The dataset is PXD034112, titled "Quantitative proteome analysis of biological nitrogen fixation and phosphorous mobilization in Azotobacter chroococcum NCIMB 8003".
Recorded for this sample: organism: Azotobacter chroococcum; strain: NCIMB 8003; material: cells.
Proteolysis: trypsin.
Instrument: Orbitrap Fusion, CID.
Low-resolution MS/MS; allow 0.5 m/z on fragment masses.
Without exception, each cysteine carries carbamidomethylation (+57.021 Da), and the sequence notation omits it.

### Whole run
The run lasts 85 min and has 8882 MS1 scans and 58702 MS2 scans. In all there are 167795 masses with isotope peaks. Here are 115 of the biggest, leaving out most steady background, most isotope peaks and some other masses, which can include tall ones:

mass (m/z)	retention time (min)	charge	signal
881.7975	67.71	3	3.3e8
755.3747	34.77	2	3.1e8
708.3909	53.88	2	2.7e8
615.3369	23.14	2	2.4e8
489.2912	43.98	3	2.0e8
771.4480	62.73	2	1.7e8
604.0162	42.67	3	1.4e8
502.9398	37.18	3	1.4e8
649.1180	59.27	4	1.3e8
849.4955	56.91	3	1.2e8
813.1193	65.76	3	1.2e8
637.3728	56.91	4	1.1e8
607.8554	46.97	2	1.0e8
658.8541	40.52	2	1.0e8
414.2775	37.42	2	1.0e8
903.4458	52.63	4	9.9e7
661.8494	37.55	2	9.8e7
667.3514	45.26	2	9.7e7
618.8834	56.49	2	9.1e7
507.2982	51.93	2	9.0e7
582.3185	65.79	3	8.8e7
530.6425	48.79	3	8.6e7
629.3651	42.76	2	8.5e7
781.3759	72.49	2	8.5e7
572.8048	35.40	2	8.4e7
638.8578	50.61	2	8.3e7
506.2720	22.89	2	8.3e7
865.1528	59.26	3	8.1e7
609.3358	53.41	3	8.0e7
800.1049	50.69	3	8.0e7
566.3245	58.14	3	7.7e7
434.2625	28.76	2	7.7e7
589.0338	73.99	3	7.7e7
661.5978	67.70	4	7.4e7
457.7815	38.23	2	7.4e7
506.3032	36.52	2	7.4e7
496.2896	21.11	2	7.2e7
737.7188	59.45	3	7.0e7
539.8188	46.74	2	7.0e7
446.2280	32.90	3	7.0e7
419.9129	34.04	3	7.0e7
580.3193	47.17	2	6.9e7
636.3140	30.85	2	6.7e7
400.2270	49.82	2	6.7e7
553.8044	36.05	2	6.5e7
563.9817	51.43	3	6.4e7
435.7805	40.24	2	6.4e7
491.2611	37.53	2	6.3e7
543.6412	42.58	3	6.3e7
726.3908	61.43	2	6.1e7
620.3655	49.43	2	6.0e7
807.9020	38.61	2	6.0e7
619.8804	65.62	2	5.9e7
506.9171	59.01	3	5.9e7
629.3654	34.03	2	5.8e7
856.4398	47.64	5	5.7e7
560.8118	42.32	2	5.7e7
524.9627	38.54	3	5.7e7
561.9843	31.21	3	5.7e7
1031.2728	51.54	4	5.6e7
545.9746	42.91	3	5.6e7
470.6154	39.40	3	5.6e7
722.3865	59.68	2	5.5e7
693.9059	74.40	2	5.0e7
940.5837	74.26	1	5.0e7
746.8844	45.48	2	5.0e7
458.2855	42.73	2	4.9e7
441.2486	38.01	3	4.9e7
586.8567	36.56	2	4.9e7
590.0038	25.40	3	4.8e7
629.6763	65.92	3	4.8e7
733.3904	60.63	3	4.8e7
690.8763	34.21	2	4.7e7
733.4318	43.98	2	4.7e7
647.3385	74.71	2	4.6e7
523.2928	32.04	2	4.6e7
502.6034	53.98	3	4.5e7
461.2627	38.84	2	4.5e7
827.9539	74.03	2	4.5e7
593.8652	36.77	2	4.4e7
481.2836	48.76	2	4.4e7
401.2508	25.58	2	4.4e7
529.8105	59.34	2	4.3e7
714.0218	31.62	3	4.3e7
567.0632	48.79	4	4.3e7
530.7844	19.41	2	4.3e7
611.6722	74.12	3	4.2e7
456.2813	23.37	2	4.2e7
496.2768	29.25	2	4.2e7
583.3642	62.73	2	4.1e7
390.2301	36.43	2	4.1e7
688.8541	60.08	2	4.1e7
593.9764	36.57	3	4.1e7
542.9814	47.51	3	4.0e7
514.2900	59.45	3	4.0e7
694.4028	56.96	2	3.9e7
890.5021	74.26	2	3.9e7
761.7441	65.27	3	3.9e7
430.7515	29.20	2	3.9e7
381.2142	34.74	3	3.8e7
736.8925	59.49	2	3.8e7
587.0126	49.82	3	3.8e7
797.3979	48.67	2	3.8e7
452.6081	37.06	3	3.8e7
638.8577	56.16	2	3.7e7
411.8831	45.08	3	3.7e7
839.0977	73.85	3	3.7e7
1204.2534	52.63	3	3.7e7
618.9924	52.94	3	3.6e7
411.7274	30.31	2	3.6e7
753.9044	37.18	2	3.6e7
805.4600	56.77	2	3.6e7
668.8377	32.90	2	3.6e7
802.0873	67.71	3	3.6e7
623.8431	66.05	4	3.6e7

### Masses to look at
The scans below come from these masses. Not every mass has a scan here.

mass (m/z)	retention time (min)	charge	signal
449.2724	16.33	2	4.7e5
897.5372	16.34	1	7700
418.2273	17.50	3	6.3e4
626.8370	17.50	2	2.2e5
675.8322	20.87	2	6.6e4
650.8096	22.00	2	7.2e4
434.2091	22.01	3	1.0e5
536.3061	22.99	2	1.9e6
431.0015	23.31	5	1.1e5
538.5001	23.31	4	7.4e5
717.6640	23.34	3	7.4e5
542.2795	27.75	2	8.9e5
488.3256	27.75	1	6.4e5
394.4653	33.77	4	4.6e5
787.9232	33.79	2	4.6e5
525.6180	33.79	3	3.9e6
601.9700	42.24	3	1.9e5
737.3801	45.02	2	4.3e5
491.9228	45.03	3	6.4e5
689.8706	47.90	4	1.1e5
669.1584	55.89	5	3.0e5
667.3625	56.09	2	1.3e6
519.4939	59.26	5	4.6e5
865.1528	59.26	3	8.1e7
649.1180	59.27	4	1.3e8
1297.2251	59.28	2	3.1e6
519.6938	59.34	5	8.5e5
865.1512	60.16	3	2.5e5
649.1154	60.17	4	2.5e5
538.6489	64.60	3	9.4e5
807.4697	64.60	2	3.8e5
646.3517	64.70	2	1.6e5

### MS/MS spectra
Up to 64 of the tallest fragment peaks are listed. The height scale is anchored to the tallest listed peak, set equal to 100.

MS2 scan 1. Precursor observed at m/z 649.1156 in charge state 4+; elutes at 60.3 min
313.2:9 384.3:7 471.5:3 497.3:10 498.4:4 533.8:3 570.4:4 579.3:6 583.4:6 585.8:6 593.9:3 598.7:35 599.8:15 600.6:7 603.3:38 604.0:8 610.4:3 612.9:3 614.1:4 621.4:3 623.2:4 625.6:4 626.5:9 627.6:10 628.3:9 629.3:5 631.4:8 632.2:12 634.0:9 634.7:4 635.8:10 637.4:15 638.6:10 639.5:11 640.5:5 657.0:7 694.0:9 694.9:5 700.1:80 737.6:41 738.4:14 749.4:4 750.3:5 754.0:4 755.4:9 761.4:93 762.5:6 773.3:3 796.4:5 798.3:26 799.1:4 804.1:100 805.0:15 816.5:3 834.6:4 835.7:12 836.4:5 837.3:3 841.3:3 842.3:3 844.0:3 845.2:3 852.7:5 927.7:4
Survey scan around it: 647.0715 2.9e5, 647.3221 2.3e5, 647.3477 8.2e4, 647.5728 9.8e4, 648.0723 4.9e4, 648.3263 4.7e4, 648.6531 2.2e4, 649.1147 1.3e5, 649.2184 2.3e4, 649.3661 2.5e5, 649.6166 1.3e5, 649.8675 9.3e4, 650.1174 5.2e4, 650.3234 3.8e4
Matches:
1) ALQAIEGLKGDNEDQNVGIALLRR (0.99)
Fragment matches: 313.2 -> b3; 384.3 -> b4; 497.3 -> b5; 498.4 -> b5 iso1; 626.5 -> b6; 628.3 -> y5; 629.3 -> y5 iso1; 700.1 -> y19³⁺; 737.6 -> y20³⁺; 749.4 -> y13²⁺; 761.4 -> y21³⁺; 796.4 -> b8; 804.1 -> y22³⁺; 835.7 -> y15²⁺

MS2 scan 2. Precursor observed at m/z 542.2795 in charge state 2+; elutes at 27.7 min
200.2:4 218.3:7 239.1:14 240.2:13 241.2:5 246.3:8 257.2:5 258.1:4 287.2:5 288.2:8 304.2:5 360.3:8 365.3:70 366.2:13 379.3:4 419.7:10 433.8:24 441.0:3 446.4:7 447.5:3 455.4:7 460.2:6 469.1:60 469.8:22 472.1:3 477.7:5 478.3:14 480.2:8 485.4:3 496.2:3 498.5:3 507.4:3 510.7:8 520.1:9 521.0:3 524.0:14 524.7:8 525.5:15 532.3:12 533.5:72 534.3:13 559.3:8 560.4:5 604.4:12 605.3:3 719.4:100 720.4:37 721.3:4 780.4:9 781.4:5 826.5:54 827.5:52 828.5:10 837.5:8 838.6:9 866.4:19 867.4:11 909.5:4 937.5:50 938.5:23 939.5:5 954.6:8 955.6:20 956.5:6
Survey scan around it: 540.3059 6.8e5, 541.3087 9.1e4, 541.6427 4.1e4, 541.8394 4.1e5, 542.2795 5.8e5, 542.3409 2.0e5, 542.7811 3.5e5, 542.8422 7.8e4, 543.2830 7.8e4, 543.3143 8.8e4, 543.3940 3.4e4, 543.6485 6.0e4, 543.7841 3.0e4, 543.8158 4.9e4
Matches:
1) FRYHDFAK (0.98)
Fragment matches: 200.2 -> y2-H2O; 218.3 -> y2; 287.2 -> b2-NH3; 304.2 -> b2; 365.3 -> y3; 366.2 -> y3 iso1; 433.8 -> b6²⁺; 469.1 -> y7²⁺ or b7²⁺; 480.2 -> y4; 533.5 -> precursor-H2O²⁺; 604.4 -> b4; 605.3 -> b4 iso1; 719.4 -> b5; 720.4 -> b5 iso1; 780.4 -> y6; 781.4 -> y6 iso1; 866.4 -> b6; 867.4 -> b6 iso1; 909.5 -> a7; 937.5 -> b7; 938.5 -> b7 iso1

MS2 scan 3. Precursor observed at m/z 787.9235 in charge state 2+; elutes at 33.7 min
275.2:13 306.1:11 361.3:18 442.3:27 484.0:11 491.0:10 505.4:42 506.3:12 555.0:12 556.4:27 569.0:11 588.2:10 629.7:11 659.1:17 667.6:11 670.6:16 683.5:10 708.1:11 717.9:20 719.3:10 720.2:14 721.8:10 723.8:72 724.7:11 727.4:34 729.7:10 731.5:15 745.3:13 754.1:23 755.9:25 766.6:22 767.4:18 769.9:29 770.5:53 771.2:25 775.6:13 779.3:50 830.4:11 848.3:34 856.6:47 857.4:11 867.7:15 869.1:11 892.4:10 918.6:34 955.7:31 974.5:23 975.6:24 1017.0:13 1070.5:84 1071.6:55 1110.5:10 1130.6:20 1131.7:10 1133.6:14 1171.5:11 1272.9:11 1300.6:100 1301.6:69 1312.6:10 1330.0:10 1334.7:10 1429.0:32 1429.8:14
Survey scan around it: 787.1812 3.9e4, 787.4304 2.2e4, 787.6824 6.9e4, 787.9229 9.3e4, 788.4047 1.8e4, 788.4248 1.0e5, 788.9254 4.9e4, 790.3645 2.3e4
Matches:
1) GRVEWVEVDTEKK (0.99)
Fragment matches: 275.2 -> y2; 442.3 -> b4; 505.4 -> y4; 506.3 -> y4 iso1; 719.3 -> y6; 727.4 -> b6; 779.3 -> precursor-H2O²⁺; 830.4 -> y7-H2O; 848.3 -> y7; 856.6 -> b7; 857.4 -> b7 iso1; 955.7 -> b8; 1070.5 -> b9; 1071.6 -> b9 iso1; 1133.6 -> y9; 1171.5 -> b10; 1300.6 -> b11; 1301.6 -> b11 iso1; 1429.0 -> b12; 1429.8 -> b12 iso1

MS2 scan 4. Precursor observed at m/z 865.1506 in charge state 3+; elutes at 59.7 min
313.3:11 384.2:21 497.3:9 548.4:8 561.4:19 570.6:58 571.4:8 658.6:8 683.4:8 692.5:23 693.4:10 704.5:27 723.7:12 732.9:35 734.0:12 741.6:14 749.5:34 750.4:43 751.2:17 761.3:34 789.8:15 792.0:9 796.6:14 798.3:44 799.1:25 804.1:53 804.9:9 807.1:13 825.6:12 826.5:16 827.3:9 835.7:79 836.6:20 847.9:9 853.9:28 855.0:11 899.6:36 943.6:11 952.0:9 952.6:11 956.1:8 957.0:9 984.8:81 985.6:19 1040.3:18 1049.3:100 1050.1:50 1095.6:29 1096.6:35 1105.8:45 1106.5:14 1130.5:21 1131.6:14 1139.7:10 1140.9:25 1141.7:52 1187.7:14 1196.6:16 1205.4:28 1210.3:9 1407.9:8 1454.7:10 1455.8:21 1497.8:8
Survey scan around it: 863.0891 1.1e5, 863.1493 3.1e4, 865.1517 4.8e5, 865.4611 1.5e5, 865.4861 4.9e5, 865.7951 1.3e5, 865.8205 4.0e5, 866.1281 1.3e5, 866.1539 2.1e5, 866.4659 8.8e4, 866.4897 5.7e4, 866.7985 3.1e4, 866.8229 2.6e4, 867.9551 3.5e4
The same neutral mass as scan 1, in a different charge state. Recurring here: that scan's b4, b5, b8, y13²⁺, y15²⁺, y21³⁺ and y22³⁺.
Matches:
1) ALQAIEGLKGDNEDQNVGIALLRR (0.99)
Fragment matches: 313.3 -> b3 or y2-H2O; 384.2 -> b4; 497.3 -> b5; 570.6 -> y10²⁺; 683.4 -> b7; 692.5 -> y12²⁺; 741.6 -> y6; 749.5 -> y13²⁺; 761.3 -> y21³⁺; 792.0 -> b15²⁺; 796.6 -> b8; 804.1 -> y22³⁺; 807.1 -> y14²⁺; 835.7 -> y15²⁺; 899.6 -> y16²⁺; 956.1 -> y17²⁺; 984.8 -> y18²⁺; 1049.3 -> y19²⁺; 1096.6 -> b11; 1105.8 -> y20²⁺; 1139.7 -> y10; 1205.4 -> y22²⁺; 1210.3 -> b23²⁺; 1454.7 -> b14; 1497.8 -> y13

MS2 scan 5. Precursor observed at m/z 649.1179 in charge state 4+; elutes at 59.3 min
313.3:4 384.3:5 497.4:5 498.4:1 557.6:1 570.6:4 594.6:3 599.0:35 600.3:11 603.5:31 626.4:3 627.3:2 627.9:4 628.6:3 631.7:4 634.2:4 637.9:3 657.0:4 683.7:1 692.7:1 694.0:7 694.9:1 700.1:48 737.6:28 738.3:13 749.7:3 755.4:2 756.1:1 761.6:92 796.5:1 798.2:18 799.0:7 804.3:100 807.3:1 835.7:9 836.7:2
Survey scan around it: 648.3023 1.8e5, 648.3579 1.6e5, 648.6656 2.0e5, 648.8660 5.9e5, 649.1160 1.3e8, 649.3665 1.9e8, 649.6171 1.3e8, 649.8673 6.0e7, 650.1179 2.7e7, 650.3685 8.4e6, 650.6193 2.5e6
Same precursor as scan 1. Shared peaks include scan 1's b6, b8, y5, y13²⁺, y15²⁺, y19³⁺, y20³⁺ and y22³⁺.
Matches:
1) ALQAIEGLKGDNEDQNVGIALLRR (0.99)
Fragment matches: 384.3 -> b4; 497.4 -> b5; 498.4 -> b5 iso1; 570.6 -> y10²⁺; 600.3 -> y16³⁺; 626.4 -> b6; 627.3 -> b6 iso1; 627.9 -> y11²⁺; 628.6 -> y5; 700.1 -> y19³⁺; 737.6 -> y20³⁺; 749.7 -> y13²⁺; 796.5 -> b8; 804.3 -> y22³⁺; 835.7 -> y15²⁺

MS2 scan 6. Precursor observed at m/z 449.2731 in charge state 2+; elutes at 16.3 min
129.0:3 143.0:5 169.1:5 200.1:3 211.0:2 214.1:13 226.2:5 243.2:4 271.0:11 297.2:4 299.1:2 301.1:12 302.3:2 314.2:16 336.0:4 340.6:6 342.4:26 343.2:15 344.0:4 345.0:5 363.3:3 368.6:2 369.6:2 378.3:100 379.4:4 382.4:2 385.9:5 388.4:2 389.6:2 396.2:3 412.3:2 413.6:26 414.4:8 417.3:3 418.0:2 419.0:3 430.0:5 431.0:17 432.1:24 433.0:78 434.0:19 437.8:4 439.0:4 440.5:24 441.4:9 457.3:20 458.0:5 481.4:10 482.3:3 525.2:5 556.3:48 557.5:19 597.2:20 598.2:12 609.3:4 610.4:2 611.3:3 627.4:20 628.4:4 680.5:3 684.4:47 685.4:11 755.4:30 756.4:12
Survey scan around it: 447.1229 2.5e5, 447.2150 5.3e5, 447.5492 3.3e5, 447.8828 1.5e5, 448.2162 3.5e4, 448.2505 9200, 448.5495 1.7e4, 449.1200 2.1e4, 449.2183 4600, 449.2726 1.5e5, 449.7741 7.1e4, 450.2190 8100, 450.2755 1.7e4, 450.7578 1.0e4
Matches:
1) AAAGAVRPKG (0.99)
Fragment matches: 143.0 -> b2; 214.1 -> b3; 243.2 -> a4; 271.0 -> b4; 301.1 -> y3; 314.2 -> y6²⁺ or a5; 378.3 -> y8²⁺; 440.5 -> precursor-H2O²⁺; 457.3 -> y4; 556.3 -> y5; 557.5 -> y5 iso1; 597.2 -> b7; 627.4 -> y6; 628.4 -> y6 iso1; 684.4 -> y7; 685.4 -> y7 iso1; 755.4 -> y8; 756.4 -> y8 iso1

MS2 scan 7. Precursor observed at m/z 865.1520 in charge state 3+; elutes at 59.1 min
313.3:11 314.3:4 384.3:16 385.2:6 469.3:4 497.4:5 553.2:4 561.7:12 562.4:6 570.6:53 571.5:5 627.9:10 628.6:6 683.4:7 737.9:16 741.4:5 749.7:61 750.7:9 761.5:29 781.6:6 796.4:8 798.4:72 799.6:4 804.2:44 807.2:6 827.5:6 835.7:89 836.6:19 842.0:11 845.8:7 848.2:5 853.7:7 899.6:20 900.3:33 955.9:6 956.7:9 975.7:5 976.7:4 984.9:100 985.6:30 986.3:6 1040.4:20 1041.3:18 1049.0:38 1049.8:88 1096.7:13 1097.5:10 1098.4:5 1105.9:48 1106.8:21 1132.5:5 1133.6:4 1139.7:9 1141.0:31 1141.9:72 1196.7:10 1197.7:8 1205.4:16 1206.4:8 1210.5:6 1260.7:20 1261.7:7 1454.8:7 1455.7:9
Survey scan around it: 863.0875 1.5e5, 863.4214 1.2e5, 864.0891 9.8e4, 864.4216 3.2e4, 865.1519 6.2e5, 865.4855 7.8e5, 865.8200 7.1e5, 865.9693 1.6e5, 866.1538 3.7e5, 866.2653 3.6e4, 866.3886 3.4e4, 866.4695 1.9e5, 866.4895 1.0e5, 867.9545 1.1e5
Same neutral mass as scan 1, at another charge. Recurring here: scan 1's b5, b8, y5, y13²⁺, y15²⁺, y20³⁺, y21³⁺ and y22³⁺.
Matches:
1) ALQAIEGLKGDNEDQNVGIALLRR (0.99)
Fragment matches: 313.3 -> b3; 384.3 -> b4; 385.2 -> b4 iso1; 469.3 -> a5; 497.4 -> b5; 570.6 -> y10²⁺; 627.9 -> y11²⁺; 628.6 -> y5; 683.4 -> b7; 737.9 -> y20³⁺; 741.4 -> y6; 749.7 -> y13²⁺; 761.5 -> y21³⁺; 781.6 -> y7-NH3; 796.4 -> b8; 798.4 -> y7; 804.2 -> y22³⁺; 835.7 -> y15²⁺; 899.6 -> y16²⁺; 955.9 -> y17²⁺; 984.9 -> y18²⁺; 1049.0 -> y19²⁺; 1096.7 -> b11; 1097.5 -> b11 iso1; 1105.9 -> y20²⁺; 1139.7 -> y10; 1141.0 -> y21²⁺; 1205.4 -> y22²⁺; 1454.8 -> b14

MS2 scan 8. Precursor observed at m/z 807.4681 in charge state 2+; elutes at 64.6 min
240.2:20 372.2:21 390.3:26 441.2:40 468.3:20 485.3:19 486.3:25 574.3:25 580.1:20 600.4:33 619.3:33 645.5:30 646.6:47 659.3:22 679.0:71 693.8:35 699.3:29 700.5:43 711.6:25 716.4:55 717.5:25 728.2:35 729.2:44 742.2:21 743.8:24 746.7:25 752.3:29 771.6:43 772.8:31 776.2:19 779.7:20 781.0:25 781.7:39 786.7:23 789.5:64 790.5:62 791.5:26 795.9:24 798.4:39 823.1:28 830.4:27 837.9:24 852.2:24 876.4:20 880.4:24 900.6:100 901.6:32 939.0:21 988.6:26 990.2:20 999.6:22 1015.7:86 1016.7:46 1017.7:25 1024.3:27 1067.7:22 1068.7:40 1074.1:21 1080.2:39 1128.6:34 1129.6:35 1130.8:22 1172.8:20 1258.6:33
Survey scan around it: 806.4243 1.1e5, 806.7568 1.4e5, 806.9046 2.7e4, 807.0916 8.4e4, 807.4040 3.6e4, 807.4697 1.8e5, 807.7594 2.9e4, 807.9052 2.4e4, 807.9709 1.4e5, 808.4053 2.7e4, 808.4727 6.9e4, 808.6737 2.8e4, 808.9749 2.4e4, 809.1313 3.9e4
Matches:
1) GTVVEIDALAAAIKDK (0.95)
Fragment matches: 240.2 -> b3-H2O; 372.2 -> y3-H2O; 390.3 -> y3; 468.3 -> b5-H2O; 485.3 -> y4-H2O; 486.3 -> b5; 574.3 -> y5; 645.5 -> y6; 679.0 -> y13²⁺; 716.4 -> y7; 717.5 -> y7 iso1; 798.4 -> precursor-H2O²⁺; 880.4 -> b9-H2O; 900.6 -> y9; 901.6 -> y9 iso1; 1015.7 -> y10; 1016.7 -> y10 iso1; 1128.6 -> y11

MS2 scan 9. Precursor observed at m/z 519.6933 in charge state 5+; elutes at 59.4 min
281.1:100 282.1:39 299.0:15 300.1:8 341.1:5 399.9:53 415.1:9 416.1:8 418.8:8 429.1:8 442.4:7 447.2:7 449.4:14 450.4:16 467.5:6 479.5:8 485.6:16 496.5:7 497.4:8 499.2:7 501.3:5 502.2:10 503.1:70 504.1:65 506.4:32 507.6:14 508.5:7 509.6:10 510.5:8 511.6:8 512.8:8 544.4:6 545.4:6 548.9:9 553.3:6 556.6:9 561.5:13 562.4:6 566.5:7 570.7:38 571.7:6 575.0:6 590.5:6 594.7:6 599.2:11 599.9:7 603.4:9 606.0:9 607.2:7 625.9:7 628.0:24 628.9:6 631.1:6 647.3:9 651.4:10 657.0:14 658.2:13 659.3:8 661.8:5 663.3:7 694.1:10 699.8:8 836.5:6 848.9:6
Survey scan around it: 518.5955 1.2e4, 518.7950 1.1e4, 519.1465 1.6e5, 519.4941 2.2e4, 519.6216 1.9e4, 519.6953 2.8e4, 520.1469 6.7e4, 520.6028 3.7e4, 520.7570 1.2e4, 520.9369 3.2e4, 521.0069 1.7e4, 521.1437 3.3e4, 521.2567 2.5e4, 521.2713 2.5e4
Matches:
1) ALQAIEGLKGDNEDQNVGIALLRR selected as M+1 (0.60)
Fragment matches: 399.9 -> y7²⁺; 449.4 -> y8²⁺; 497.4 -> b5; 506.4 -> y9²⁺; 548.9 -> b11²⁺; 570.7 -> y10²⁺; 606.0 -> b12²⁺; 628.0 -> y11²⁺; 657.0 -> y18³⁺; 699.8 -> y19³⁺; 848.9 -> b16²⁺

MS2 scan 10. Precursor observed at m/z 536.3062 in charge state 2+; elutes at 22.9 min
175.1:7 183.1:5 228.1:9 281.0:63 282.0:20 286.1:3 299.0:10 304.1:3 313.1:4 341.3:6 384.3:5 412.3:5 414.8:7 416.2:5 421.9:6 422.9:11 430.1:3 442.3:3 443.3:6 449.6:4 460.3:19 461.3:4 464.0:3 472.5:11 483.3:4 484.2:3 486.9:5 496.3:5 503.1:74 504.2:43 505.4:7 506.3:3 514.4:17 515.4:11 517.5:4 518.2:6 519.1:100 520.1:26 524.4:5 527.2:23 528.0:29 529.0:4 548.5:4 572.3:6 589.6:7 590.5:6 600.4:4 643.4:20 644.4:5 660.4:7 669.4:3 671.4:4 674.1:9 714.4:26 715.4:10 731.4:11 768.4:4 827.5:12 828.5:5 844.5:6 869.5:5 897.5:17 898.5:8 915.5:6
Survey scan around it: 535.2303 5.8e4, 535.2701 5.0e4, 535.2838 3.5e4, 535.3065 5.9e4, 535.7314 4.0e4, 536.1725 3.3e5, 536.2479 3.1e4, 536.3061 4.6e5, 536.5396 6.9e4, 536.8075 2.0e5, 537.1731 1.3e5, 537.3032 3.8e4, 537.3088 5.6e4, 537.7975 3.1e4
Matches:
1) GAVLAAERER (0.99)
Fragment matches: 175.1 -> y1; 228.1 -> b3; 286.1 -> y2-H2O; 304.1 -> y2; 313.1 -> a4; 341.3 -> b4; 384.3 -> a5; 412.3 -> b5; 422.9 -> y7²⁺; 442.3 -> y3-H2O; 443.3 -> y3-NH3; 460.3 -> y3; 461.3 -> y3 iso1; 472.5 -> y8²⁺; 483.3 -> b6; 527.2 -> precursor-H2O²⁺; 572.3 -> y4-NH3; 643.4 -> y5-NH3; 644.4 -> y5-NH3 iso1; 660.4 -> y5; 714.4 -> y6-NH3; 715.4 -> y6-NH3 iso1; 731.4 -> y6; 768.4 -> b8; 827.5 -> y7-NH3; 828.5 -> y7-NH3 iso1; 844.5 -> y7; 897.5 -> b9; 898.5 -> b9 iso1

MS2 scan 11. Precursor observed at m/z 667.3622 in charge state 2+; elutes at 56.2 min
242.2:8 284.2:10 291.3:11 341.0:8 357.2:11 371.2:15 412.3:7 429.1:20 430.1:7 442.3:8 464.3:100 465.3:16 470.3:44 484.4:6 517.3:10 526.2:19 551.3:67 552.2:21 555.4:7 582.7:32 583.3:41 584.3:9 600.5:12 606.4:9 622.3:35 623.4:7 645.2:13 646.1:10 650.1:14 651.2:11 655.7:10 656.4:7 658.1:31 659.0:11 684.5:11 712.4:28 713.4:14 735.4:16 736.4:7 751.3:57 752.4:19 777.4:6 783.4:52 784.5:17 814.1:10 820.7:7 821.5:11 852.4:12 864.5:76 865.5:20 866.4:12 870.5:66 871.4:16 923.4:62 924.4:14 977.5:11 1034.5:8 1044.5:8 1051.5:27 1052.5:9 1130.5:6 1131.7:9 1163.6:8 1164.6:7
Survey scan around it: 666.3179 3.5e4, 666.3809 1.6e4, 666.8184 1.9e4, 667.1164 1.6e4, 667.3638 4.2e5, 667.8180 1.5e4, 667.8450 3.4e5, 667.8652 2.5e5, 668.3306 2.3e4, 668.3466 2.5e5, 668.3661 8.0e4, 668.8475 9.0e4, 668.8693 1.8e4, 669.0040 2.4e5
Matches:
1) AVDAILEASPYGK (0.99)
Fragment matches: 357.2 -> b4; 442.3 -> a5; 464.3 -> y4; 465.3 -> y4 iso1; 470.3 -> b5; 551.3 -> y5; 552.2 -> y5 iso1; 555.4 -> a6; 582.7 -> y11²⁺; 583.3 -> b6; 584.3 -> b6 iso1; 622.3 -> y6; 623.4 -> y6 iso1; 658.1 -> precursor-H2O²⁺; 712.4 -> b7; 713.4 -> b7 iso1; 751.3 -> y7; 752.4 -> y7 iso1; 783.4 -> b8; 784.5 -> b8 iso1; 852.4 -> b9-H2O; 864.5 -> y8; 865.5 -> y8 iso1; 870.5 -> b9; 871.4 -> b9 iso1; 977.5 -> y9; 1130.5 -> b11; 1163.6 -> y11; 1164.6 -> y11 iso1

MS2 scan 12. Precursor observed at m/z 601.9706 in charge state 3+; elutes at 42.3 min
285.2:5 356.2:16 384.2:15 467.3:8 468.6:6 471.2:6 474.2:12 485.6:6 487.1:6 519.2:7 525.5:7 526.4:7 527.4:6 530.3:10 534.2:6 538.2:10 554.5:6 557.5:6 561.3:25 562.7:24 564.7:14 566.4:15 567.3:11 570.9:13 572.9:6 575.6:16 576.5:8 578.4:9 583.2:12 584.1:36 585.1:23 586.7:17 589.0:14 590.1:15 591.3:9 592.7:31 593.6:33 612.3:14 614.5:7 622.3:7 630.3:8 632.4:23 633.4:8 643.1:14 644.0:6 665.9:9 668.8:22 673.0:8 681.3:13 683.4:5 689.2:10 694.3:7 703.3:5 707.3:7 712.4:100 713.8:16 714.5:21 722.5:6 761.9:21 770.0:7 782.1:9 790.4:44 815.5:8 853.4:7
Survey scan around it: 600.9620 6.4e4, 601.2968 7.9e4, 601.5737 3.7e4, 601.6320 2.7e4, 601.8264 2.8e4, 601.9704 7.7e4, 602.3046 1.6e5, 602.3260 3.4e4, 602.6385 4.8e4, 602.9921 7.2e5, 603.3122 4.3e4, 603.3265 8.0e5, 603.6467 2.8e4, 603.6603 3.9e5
Matches:
1) GKVSEQDADELASIDAR (0.90)
Fragment matches: 285.2 -> b3; 474.2 -> y4; 530.3 -> b10²⁺; 561.3 -> y5; 583.2 -> y16³⁺; 586.7 -> b11²⁺; 612.3 -> b6-NH3; 622.3 -> b12²⁺; 632.4 -> y6; 633.4 -> y6 iso1; 665.9 -> b13²⁺; 722.5 -> b14²⁺

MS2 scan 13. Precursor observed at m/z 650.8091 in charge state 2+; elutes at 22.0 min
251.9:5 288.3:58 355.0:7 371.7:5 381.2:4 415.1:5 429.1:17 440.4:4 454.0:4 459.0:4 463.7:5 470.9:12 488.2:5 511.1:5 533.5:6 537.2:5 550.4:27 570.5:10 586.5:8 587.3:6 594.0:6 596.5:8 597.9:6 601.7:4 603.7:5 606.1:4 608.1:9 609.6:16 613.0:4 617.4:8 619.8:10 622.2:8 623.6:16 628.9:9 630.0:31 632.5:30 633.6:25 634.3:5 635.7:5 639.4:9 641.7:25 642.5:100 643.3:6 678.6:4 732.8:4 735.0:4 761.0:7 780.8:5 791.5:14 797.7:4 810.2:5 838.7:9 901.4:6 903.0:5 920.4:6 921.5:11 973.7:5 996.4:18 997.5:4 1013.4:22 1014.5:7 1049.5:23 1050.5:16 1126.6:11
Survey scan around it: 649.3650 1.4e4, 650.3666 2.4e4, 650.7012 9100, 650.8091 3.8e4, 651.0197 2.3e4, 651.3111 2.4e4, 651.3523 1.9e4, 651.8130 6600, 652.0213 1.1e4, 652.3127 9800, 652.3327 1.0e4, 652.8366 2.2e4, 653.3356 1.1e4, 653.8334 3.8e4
Matches:
1) NHEEEMKDLR (0.85)
Fragment matches: 288.3 -> y2; 381.2 -> b3; 594.0 -> y9²⁺; 639.4 -> b5; 791.5 -> y6; 920.4 -> y7; 996.4 -> b8-NH3; 997.5 -> b8-NH3 iso1; 1013.4 -> b8; 1014.5 -> b8 iso1; 1049.5 -> y8; 1050.5 -> y8 iso1; 1126.6 -> b9

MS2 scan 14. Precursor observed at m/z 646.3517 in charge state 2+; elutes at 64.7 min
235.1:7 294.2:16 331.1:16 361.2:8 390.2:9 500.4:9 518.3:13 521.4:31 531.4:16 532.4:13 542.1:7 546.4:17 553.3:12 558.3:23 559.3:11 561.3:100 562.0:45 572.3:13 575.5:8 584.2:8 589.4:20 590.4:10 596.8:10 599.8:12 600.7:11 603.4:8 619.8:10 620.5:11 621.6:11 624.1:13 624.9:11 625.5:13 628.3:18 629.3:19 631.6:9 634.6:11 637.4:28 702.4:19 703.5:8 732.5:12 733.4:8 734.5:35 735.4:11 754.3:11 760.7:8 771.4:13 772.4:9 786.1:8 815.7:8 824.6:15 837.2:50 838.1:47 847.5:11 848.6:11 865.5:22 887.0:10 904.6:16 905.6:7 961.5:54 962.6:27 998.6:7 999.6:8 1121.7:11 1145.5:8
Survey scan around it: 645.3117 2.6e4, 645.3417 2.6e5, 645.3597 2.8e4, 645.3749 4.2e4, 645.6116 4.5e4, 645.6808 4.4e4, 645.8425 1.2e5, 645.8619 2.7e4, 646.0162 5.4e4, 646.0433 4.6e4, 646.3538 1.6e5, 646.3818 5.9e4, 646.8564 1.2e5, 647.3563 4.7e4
Matches:
1) GLCGGLNVNLFK (0.99)
Fragment matches: 294.2 -> y2; 331.1 -> b3; 521.4 -> y4; 558.3 -> b6; 559.3 -> b6 iso1; 561.3 -> y10²⁺; 603.4 -> y5-NH3; 620.5 -> y5; 637.4 -> precursor-H2O²⁺; 734.5 -> y6; 735.4 -> y6 iso1; 771.4 -> b8; 847.5 -> y7; 904.6 -> y8; 905.6 -> y8 iso1; 961.5 -> y9; 962.6 -> y9 iso1; 998.6 -> b10; 1121.7 -> y10; 1145.5 -> b11

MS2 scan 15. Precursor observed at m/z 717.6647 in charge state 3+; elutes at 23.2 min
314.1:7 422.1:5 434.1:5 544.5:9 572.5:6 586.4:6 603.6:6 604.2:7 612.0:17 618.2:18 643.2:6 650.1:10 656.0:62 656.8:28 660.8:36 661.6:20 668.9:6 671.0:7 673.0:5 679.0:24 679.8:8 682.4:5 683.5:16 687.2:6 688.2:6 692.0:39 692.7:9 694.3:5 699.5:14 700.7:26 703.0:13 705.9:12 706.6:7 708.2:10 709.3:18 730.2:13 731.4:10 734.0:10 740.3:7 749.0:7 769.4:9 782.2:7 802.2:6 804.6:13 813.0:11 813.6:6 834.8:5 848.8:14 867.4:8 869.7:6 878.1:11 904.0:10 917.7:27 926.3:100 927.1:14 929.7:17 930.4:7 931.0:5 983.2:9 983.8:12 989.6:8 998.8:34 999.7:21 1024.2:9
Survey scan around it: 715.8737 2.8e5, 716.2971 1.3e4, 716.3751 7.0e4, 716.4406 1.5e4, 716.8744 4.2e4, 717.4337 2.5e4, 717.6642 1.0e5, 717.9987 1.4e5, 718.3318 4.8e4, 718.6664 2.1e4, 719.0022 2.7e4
Matches:
1) DANPEEIAHGHIHGEGGHHH (0.99)
Fragment matches: 434.1 -> y8²⁺; 544.5 -> y5; 586.4 -> b11²⁺; 692.0 -> y13²⁺; 730.2 -> y7; 769.4 -> b7; 804.6 -> b15²⁺; 813.0 -> y15²⁺; 867.4 -> y8; 926.3 -> y17²⁺; 983.2 -> y18²⁺; 989.6 -> b19-H2O²⁺; 998.8 -> b19²⁺

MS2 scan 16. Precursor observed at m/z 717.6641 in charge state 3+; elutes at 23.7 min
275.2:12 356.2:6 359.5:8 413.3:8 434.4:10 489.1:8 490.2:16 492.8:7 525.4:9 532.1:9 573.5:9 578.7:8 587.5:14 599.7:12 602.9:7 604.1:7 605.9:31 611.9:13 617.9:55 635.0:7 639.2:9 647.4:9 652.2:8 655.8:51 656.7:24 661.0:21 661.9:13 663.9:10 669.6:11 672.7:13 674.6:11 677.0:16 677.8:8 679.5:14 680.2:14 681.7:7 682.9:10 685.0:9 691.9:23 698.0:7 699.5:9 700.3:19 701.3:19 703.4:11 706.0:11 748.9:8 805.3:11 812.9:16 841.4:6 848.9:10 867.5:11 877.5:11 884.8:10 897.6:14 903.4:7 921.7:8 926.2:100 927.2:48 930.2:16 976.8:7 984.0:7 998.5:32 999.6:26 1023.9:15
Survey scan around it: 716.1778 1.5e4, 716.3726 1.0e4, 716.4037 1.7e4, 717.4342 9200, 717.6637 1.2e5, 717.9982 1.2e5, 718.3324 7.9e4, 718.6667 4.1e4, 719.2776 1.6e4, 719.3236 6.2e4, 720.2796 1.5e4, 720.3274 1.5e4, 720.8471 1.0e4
The same precursor as scan 15. Recurring here: that scan's b19²⁺, y8, y8²⁺, y13²⁺, y15²⁺ and y17²⁺.
Matches:
1) DANPEEIAHGHIHGEGGHHH (0.99)
Fragment matches: 434.4 -> y8²⁺; 489.1 -> b9²⁺; 578.7 -> y11-H2O²⁺; 617.9 -> y17³⁺; 639.2 -> b6-NH3; 655.8 -> y18³⁺; 679.5 -> y19³⁺; 691.9 -> y13²⁺; 812.9 -> y15²⁺; 867.5 -> y8; 877.5 -> y16²⁺; 926.2 -> y17²⁺; 930.2 -> b18²⁺; 998.5 -> b19²⁺

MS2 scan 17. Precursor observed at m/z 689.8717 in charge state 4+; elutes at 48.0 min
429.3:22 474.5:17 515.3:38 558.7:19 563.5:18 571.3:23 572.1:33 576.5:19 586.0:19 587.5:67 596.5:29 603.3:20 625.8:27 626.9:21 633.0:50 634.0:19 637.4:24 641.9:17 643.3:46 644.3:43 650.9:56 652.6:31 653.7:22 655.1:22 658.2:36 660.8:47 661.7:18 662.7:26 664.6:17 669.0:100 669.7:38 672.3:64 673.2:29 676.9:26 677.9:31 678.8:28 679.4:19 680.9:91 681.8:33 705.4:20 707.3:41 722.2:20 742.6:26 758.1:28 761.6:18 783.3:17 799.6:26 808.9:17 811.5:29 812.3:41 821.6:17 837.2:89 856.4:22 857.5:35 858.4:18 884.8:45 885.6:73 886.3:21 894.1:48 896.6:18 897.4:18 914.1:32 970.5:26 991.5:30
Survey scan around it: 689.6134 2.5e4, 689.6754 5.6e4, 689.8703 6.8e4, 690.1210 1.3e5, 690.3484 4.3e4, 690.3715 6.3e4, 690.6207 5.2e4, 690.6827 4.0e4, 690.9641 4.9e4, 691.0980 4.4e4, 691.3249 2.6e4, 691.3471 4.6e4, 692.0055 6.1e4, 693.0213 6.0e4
Matches:
1) RNMIQVDLNGTTLQYPVKSAHGASR (0.90)
Fragment matches: 429.3 -> b7²⁺; 515.3 -> b4; 571.3 -> b10²⁺; 643.3 -> b5; 650.9 -> y12²⁺; 672.3 -> b12²⁺; 707.3 -> y13²⁺; 758.1 -> y14²⁺; 808.9 -> y15²⁺ or b22³⁺; 837.2 -> y16²⁺; 857.5 -> b7; 858.4 -> b7 iso1; 894.1 -> y17²⁺; 970.5 -> b8

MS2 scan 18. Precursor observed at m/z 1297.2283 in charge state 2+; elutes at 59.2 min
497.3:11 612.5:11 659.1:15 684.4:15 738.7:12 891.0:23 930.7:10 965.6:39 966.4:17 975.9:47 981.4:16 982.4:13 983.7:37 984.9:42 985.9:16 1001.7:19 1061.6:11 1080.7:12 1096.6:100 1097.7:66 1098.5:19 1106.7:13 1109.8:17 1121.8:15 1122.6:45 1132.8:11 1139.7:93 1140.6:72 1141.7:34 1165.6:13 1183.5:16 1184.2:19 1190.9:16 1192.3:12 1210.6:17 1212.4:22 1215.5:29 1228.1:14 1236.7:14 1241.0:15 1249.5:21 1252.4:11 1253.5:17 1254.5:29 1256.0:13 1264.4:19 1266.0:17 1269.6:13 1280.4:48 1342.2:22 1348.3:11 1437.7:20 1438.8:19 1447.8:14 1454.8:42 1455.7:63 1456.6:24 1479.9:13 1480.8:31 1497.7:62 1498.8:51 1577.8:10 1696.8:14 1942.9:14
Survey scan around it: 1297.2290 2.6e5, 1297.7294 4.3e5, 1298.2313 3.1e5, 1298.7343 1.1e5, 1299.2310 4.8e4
Same neutral mass as scan 7, at another charge and at about the same time. The peaks in common include that scan's b5, b11, b14, y10 and y18²⁺.
Matches:
1) ALQAIEGLKGDNEDQNVGIALLRR (0.90)
Fragment matches: 497.3 -> b5; 981.4 -> b10; 983.7 -> b19²⁺; 984.9 -> y18²⁺; 1096.6 -> b11; 1097.7 -> b11 iso1; 1121.8 -> y10-H2O; 1139.7 -> y10; 1140.6 -> y10 iso1; 1210.6 -> b12; 1236.7 -> y11-H2O; 1254.5 -> y11; 1437.7 -> b14-NH3; 1438.8 -> b14-NH3 iso1; 1454.8 -> b14; 1479.9 -> y13-H2O; 1497.7 -> y13; 1498.8 -> y13 iso1; 1696.8 -> b16

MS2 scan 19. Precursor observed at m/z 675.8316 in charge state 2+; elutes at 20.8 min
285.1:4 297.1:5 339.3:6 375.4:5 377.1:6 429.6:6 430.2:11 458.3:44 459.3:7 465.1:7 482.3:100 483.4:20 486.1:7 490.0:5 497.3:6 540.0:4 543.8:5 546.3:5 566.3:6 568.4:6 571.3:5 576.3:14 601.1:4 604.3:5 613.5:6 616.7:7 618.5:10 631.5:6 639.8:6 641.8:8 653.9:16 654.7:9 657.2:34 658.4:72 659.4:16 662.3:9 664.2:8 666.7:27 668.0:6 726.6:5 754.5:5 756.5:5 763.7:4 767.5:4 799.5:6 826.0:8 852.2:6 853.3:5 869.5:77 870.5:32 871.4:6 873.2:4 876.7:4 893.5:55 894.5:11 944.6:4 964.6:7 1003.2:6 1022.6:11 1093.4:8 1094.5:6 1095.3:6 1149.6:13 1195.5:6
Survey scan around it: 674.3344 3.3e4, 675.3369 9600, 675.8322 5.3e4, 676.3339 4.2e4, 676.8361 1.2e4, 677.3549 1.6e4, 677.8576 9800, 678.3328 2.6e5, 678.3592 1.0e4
Matches:
1) TRAEPQADGSYR (0.99)
Fragment matches: 430.2 -> a4; 458.3 -> b4; 459.3 -> b4 iso1; 482.3 -> y4; 483.4 -> y4 iso1; 666.7 -> precursor-H2O²⁺; 754.5 -> b7; 869.5 -> b8; 870.5 -> b8 iso1; 893.5 -> y8; 894.5 -> y8 iso1; 1022.6 -> y9

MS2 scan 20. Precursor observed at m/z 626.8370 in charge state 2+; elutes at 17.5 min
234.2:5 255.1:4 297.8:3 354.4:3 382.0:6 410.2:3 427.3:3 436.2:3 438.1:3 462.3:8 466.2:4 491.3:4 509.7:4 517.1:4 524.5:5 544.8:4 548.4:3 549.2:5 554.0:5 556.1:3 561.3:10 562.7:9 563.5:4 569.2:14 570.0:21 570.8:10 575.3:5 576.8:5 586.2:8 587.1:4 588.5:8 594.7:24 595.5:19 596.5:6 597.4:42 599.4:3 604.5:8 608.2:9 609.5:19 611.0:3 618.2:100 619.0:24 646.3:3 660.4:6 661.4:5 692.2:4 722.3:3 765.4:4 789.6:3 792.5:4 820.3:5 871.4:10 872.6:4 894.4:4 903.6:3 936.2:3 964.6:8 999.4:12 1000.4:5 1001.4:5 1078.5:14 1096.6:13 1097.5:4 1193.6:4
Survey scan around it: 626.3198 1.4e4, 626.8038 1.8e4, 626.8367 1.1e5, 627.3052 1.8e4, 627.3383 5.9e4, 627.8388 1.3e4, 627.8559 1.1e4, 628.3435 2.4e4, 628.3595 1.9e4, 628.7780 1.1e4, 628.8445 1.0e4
Matches:
1) RPGAPGQTAGANR (0.99)
Fragment matches: 382.0 -> b4; 436.2 -> y9²⁺; 462.3 -> b5-NH3; 618.2 -> precursor-H2O²⁺; 646.3 -> b7-H2O; 765.4 -> b8; 871.4 -> y9; 964.6 -> b11; 999.4 -> y11; 1000.4 -> y11 iso1; 1078.5 -> b12; 1096.6 -> y12; 1097.5 -> y12 iso1

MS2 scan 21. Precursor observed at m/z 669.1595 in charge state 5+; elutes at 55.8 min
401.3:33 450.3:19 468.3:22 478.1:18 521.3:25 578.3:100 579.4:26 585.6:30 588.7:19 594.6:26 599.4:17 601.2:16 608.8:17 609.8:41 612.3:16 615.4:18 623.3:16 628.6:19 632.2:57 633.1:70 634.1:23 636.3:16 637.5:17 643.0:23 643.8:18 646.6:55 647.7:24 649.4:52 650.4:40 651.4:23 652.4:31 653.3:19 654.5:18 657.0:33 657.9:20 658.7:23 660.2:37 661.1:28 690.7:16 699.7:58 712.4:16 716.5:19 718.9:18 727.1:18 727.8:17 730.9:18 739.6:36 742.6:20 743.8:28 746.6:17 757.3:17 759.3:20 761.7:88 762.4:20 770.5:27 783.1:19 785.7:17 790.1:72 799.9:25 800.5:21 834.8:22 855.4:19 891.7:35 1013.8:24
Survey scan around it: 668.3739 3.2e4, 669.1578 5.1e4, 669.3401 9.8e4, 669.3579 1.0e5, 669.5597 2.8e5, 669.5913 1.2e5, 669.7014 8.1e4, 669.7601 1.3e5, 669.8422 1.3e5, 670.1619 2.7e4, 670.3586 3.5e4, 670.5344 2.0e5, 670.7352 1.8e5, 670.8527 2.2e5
Matches: no reliable match

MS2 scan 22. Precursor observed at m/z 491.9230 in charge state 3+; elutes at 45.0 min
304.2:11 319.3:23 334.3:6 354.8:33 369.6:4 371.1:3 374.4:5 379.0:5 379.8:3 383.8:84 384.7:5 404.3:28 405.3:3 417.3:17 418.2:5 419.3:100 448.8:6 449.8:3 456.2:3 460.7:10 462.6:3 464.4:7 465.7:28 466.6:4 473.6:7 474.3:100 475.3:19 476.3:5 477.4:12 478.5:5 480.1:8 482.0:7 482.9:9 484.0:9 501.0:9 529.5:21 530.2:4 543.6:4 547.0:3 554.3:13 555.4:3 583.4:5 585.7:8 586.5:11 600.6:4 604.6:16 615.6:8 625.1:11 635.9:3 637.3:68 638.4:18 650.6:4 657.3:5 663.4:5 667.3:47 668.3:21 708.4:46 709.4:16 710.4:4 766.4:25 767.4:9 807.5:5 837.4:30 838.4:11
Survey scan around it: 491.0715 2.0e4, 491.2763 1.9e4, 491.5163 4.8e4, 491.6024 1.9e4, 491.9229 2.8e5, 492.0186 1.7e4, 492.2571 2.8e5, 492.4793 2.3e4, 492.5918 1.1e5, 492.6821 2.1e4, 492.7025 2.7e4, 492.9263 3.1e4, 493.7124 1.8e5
Matches:
1) HASEELVAYGLER (0.99)
Fragment matches: 304.2 -> y2; 319.3 -> y5²⁺; 334.3 -> b6²⁺; 354.8 -> y6²⁺; 383.8 -> b7²⁺; 404.3 -> y7²⁺; 417.3 -> y3; 418.2 -> y3 iso1; 419.3 -> b8²⁺; 460.7 -> y8²⁺; 474.3 -> y4; 475.3 -> y4 iso1; 501.0 -> b9²⁺; 529.5 -> b10²⁺; 554.3 -> b5; 555.4 -> b5 iso1; 637.3 -> y5; 638.4 -> y5 iso1; 667.3 -> b6; 668.3 -> b6 iso1; 708.4 -> y6; 709.4 -> y6 iso1; 766.4 -> b7; 767.4 -> b7 iso1; 807.5 -> y7; 837.4 -> b8; 838.4 -> b8 iso1

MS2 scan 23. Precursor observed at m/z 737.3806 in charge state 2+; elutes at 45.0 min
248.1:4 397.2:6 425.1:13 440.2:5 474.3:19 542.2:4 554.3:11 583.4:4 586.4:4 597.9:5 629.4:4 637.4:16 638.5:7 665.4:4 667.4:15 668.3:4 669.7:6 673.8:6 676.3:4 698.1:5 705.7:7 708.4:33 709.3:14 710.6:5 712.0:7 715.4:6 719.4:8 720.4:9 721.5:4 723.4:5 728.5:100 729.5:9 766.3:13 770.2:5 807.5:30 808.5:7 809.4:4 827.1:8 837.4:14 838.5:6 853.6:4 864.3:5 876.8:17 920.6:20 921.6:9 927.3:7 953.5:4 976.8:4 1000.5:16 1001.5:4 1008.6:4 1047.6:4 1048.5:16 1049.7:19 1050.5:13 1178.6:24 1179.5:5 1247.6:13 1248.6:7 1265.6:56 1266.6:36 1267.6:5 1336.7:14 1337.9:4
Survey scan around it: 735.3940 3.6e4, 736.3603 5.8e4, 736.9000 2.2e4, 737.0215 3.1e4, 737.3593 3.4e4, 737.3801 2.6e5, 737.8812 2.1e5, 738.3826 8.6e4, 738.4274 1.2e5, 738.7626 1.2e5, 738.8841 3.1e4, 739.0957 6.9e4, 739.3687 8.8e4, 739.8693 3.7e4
The same neutral mass as scan 22, at another charge and at about the same time. Shared peaks include scan 22's b5, b6, b7, b8, y4, y5, y6 and y7.
Matches:
1) HASEELVAYGLER (0.99)
Fragment matches: 397.2 -> a4; 425.1 -> b4; 474.3 -> y4; 554.3 -> b5; 637.4 -> y5; 638.5 -> y5 iso1; 667.4 -> b6; 668.3 -> b6 iso1; 708.4 -> y6; 709.3 -> y6 iso1; 728.5 -> precursor-H2O²⁺; 766.3 -> b7; 807.5 -> y7; 808.5 -> y7 iso1; 837.4 -> b8; 838.5 -> b8 iso1; 920.6 -> y8; 921.6 -> y8 iso1; 1000.5 -> b9; 1001.5 -> b9 iso1; 1049.7 -> y9; 1050.5 -> y9 iso1; 1178.6 -> y10; 1179.5 -> y10 iso1; 1247.6 -> y11-H2O; 1265.6 -> y11; 1266.6 -> y11 iso1; 1336.7 -> y12; 1337.9 -> y12 iso1

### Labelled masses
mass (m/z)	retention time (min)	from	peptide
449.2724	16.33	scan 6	AAAGAVRPKG
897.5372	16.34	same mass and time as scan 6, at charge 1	AAAGAVRPKG
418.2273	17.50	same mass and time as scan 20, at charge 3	RPGAPGQTAGANR
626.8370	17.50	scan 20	RPGAPGQTAGANR
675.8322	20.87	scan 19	TRAEPQADGSYR
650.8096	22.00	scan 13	NHEEEMKDLR
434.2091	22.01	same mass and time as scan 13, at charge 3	NHEEEMKDLR
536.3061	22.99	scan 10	GAVLAAERER
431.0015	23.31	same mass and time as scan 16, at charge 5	DANPEEIAHGHIHGEGGHHH
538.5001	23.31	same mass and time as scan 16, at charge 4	DANPEEIAHGHIHGEGGHHH
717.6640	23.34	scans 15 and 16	DANPEEIAHGHIHGEGGHHH
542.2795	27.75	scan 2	FRYHDFAK
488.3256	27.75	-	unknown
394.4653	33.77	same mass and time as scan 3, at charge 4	GRVEWVEVDTEKK
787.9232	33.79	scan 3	GRVEWVEVDTEKK
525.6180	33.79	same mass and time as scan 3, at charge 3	GRVEWVEVDTEKK
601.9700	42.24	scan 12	GKVSEQDADELASIDAR
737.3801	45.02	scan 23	HASEELVAYGLER
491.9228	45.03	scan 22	HASEELVAYGLER
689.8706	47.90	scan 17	RNMIQVDLNGTTLQYPVKSAHGASR
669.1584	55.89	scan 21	unknown
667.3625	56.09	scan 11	AVDAILEASPYGK
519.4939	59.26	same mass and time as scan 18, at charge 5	ALQAIEGLKGDNEDQNVGIALLRR
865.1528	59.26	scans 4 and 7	ALQAIEGLKGDNEDQNVGIALLRR
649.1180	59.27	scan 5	ALQAIEGLKGDNEDQNVGIALLRR
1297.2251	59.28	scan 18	ALQAIEGLKGDNEDQNVGIALLRR
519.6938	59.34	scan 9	ALQAIEGLKGDNEDQNVGIALLRR selected as M+1 (uncertain)
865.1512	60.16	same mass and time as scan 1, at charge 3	ALQAIEGLKGDNEDQNVGIALLRR
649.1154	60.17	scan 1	ALQAIEGLKGDNEDQNVGIALLRR
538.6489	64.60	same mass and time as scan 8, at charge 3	GTVVEIDALAAAIKDK
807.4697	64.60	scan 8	GTVVEIDALAAAIKDK
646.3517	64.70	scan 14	GLCGGLNVNLFK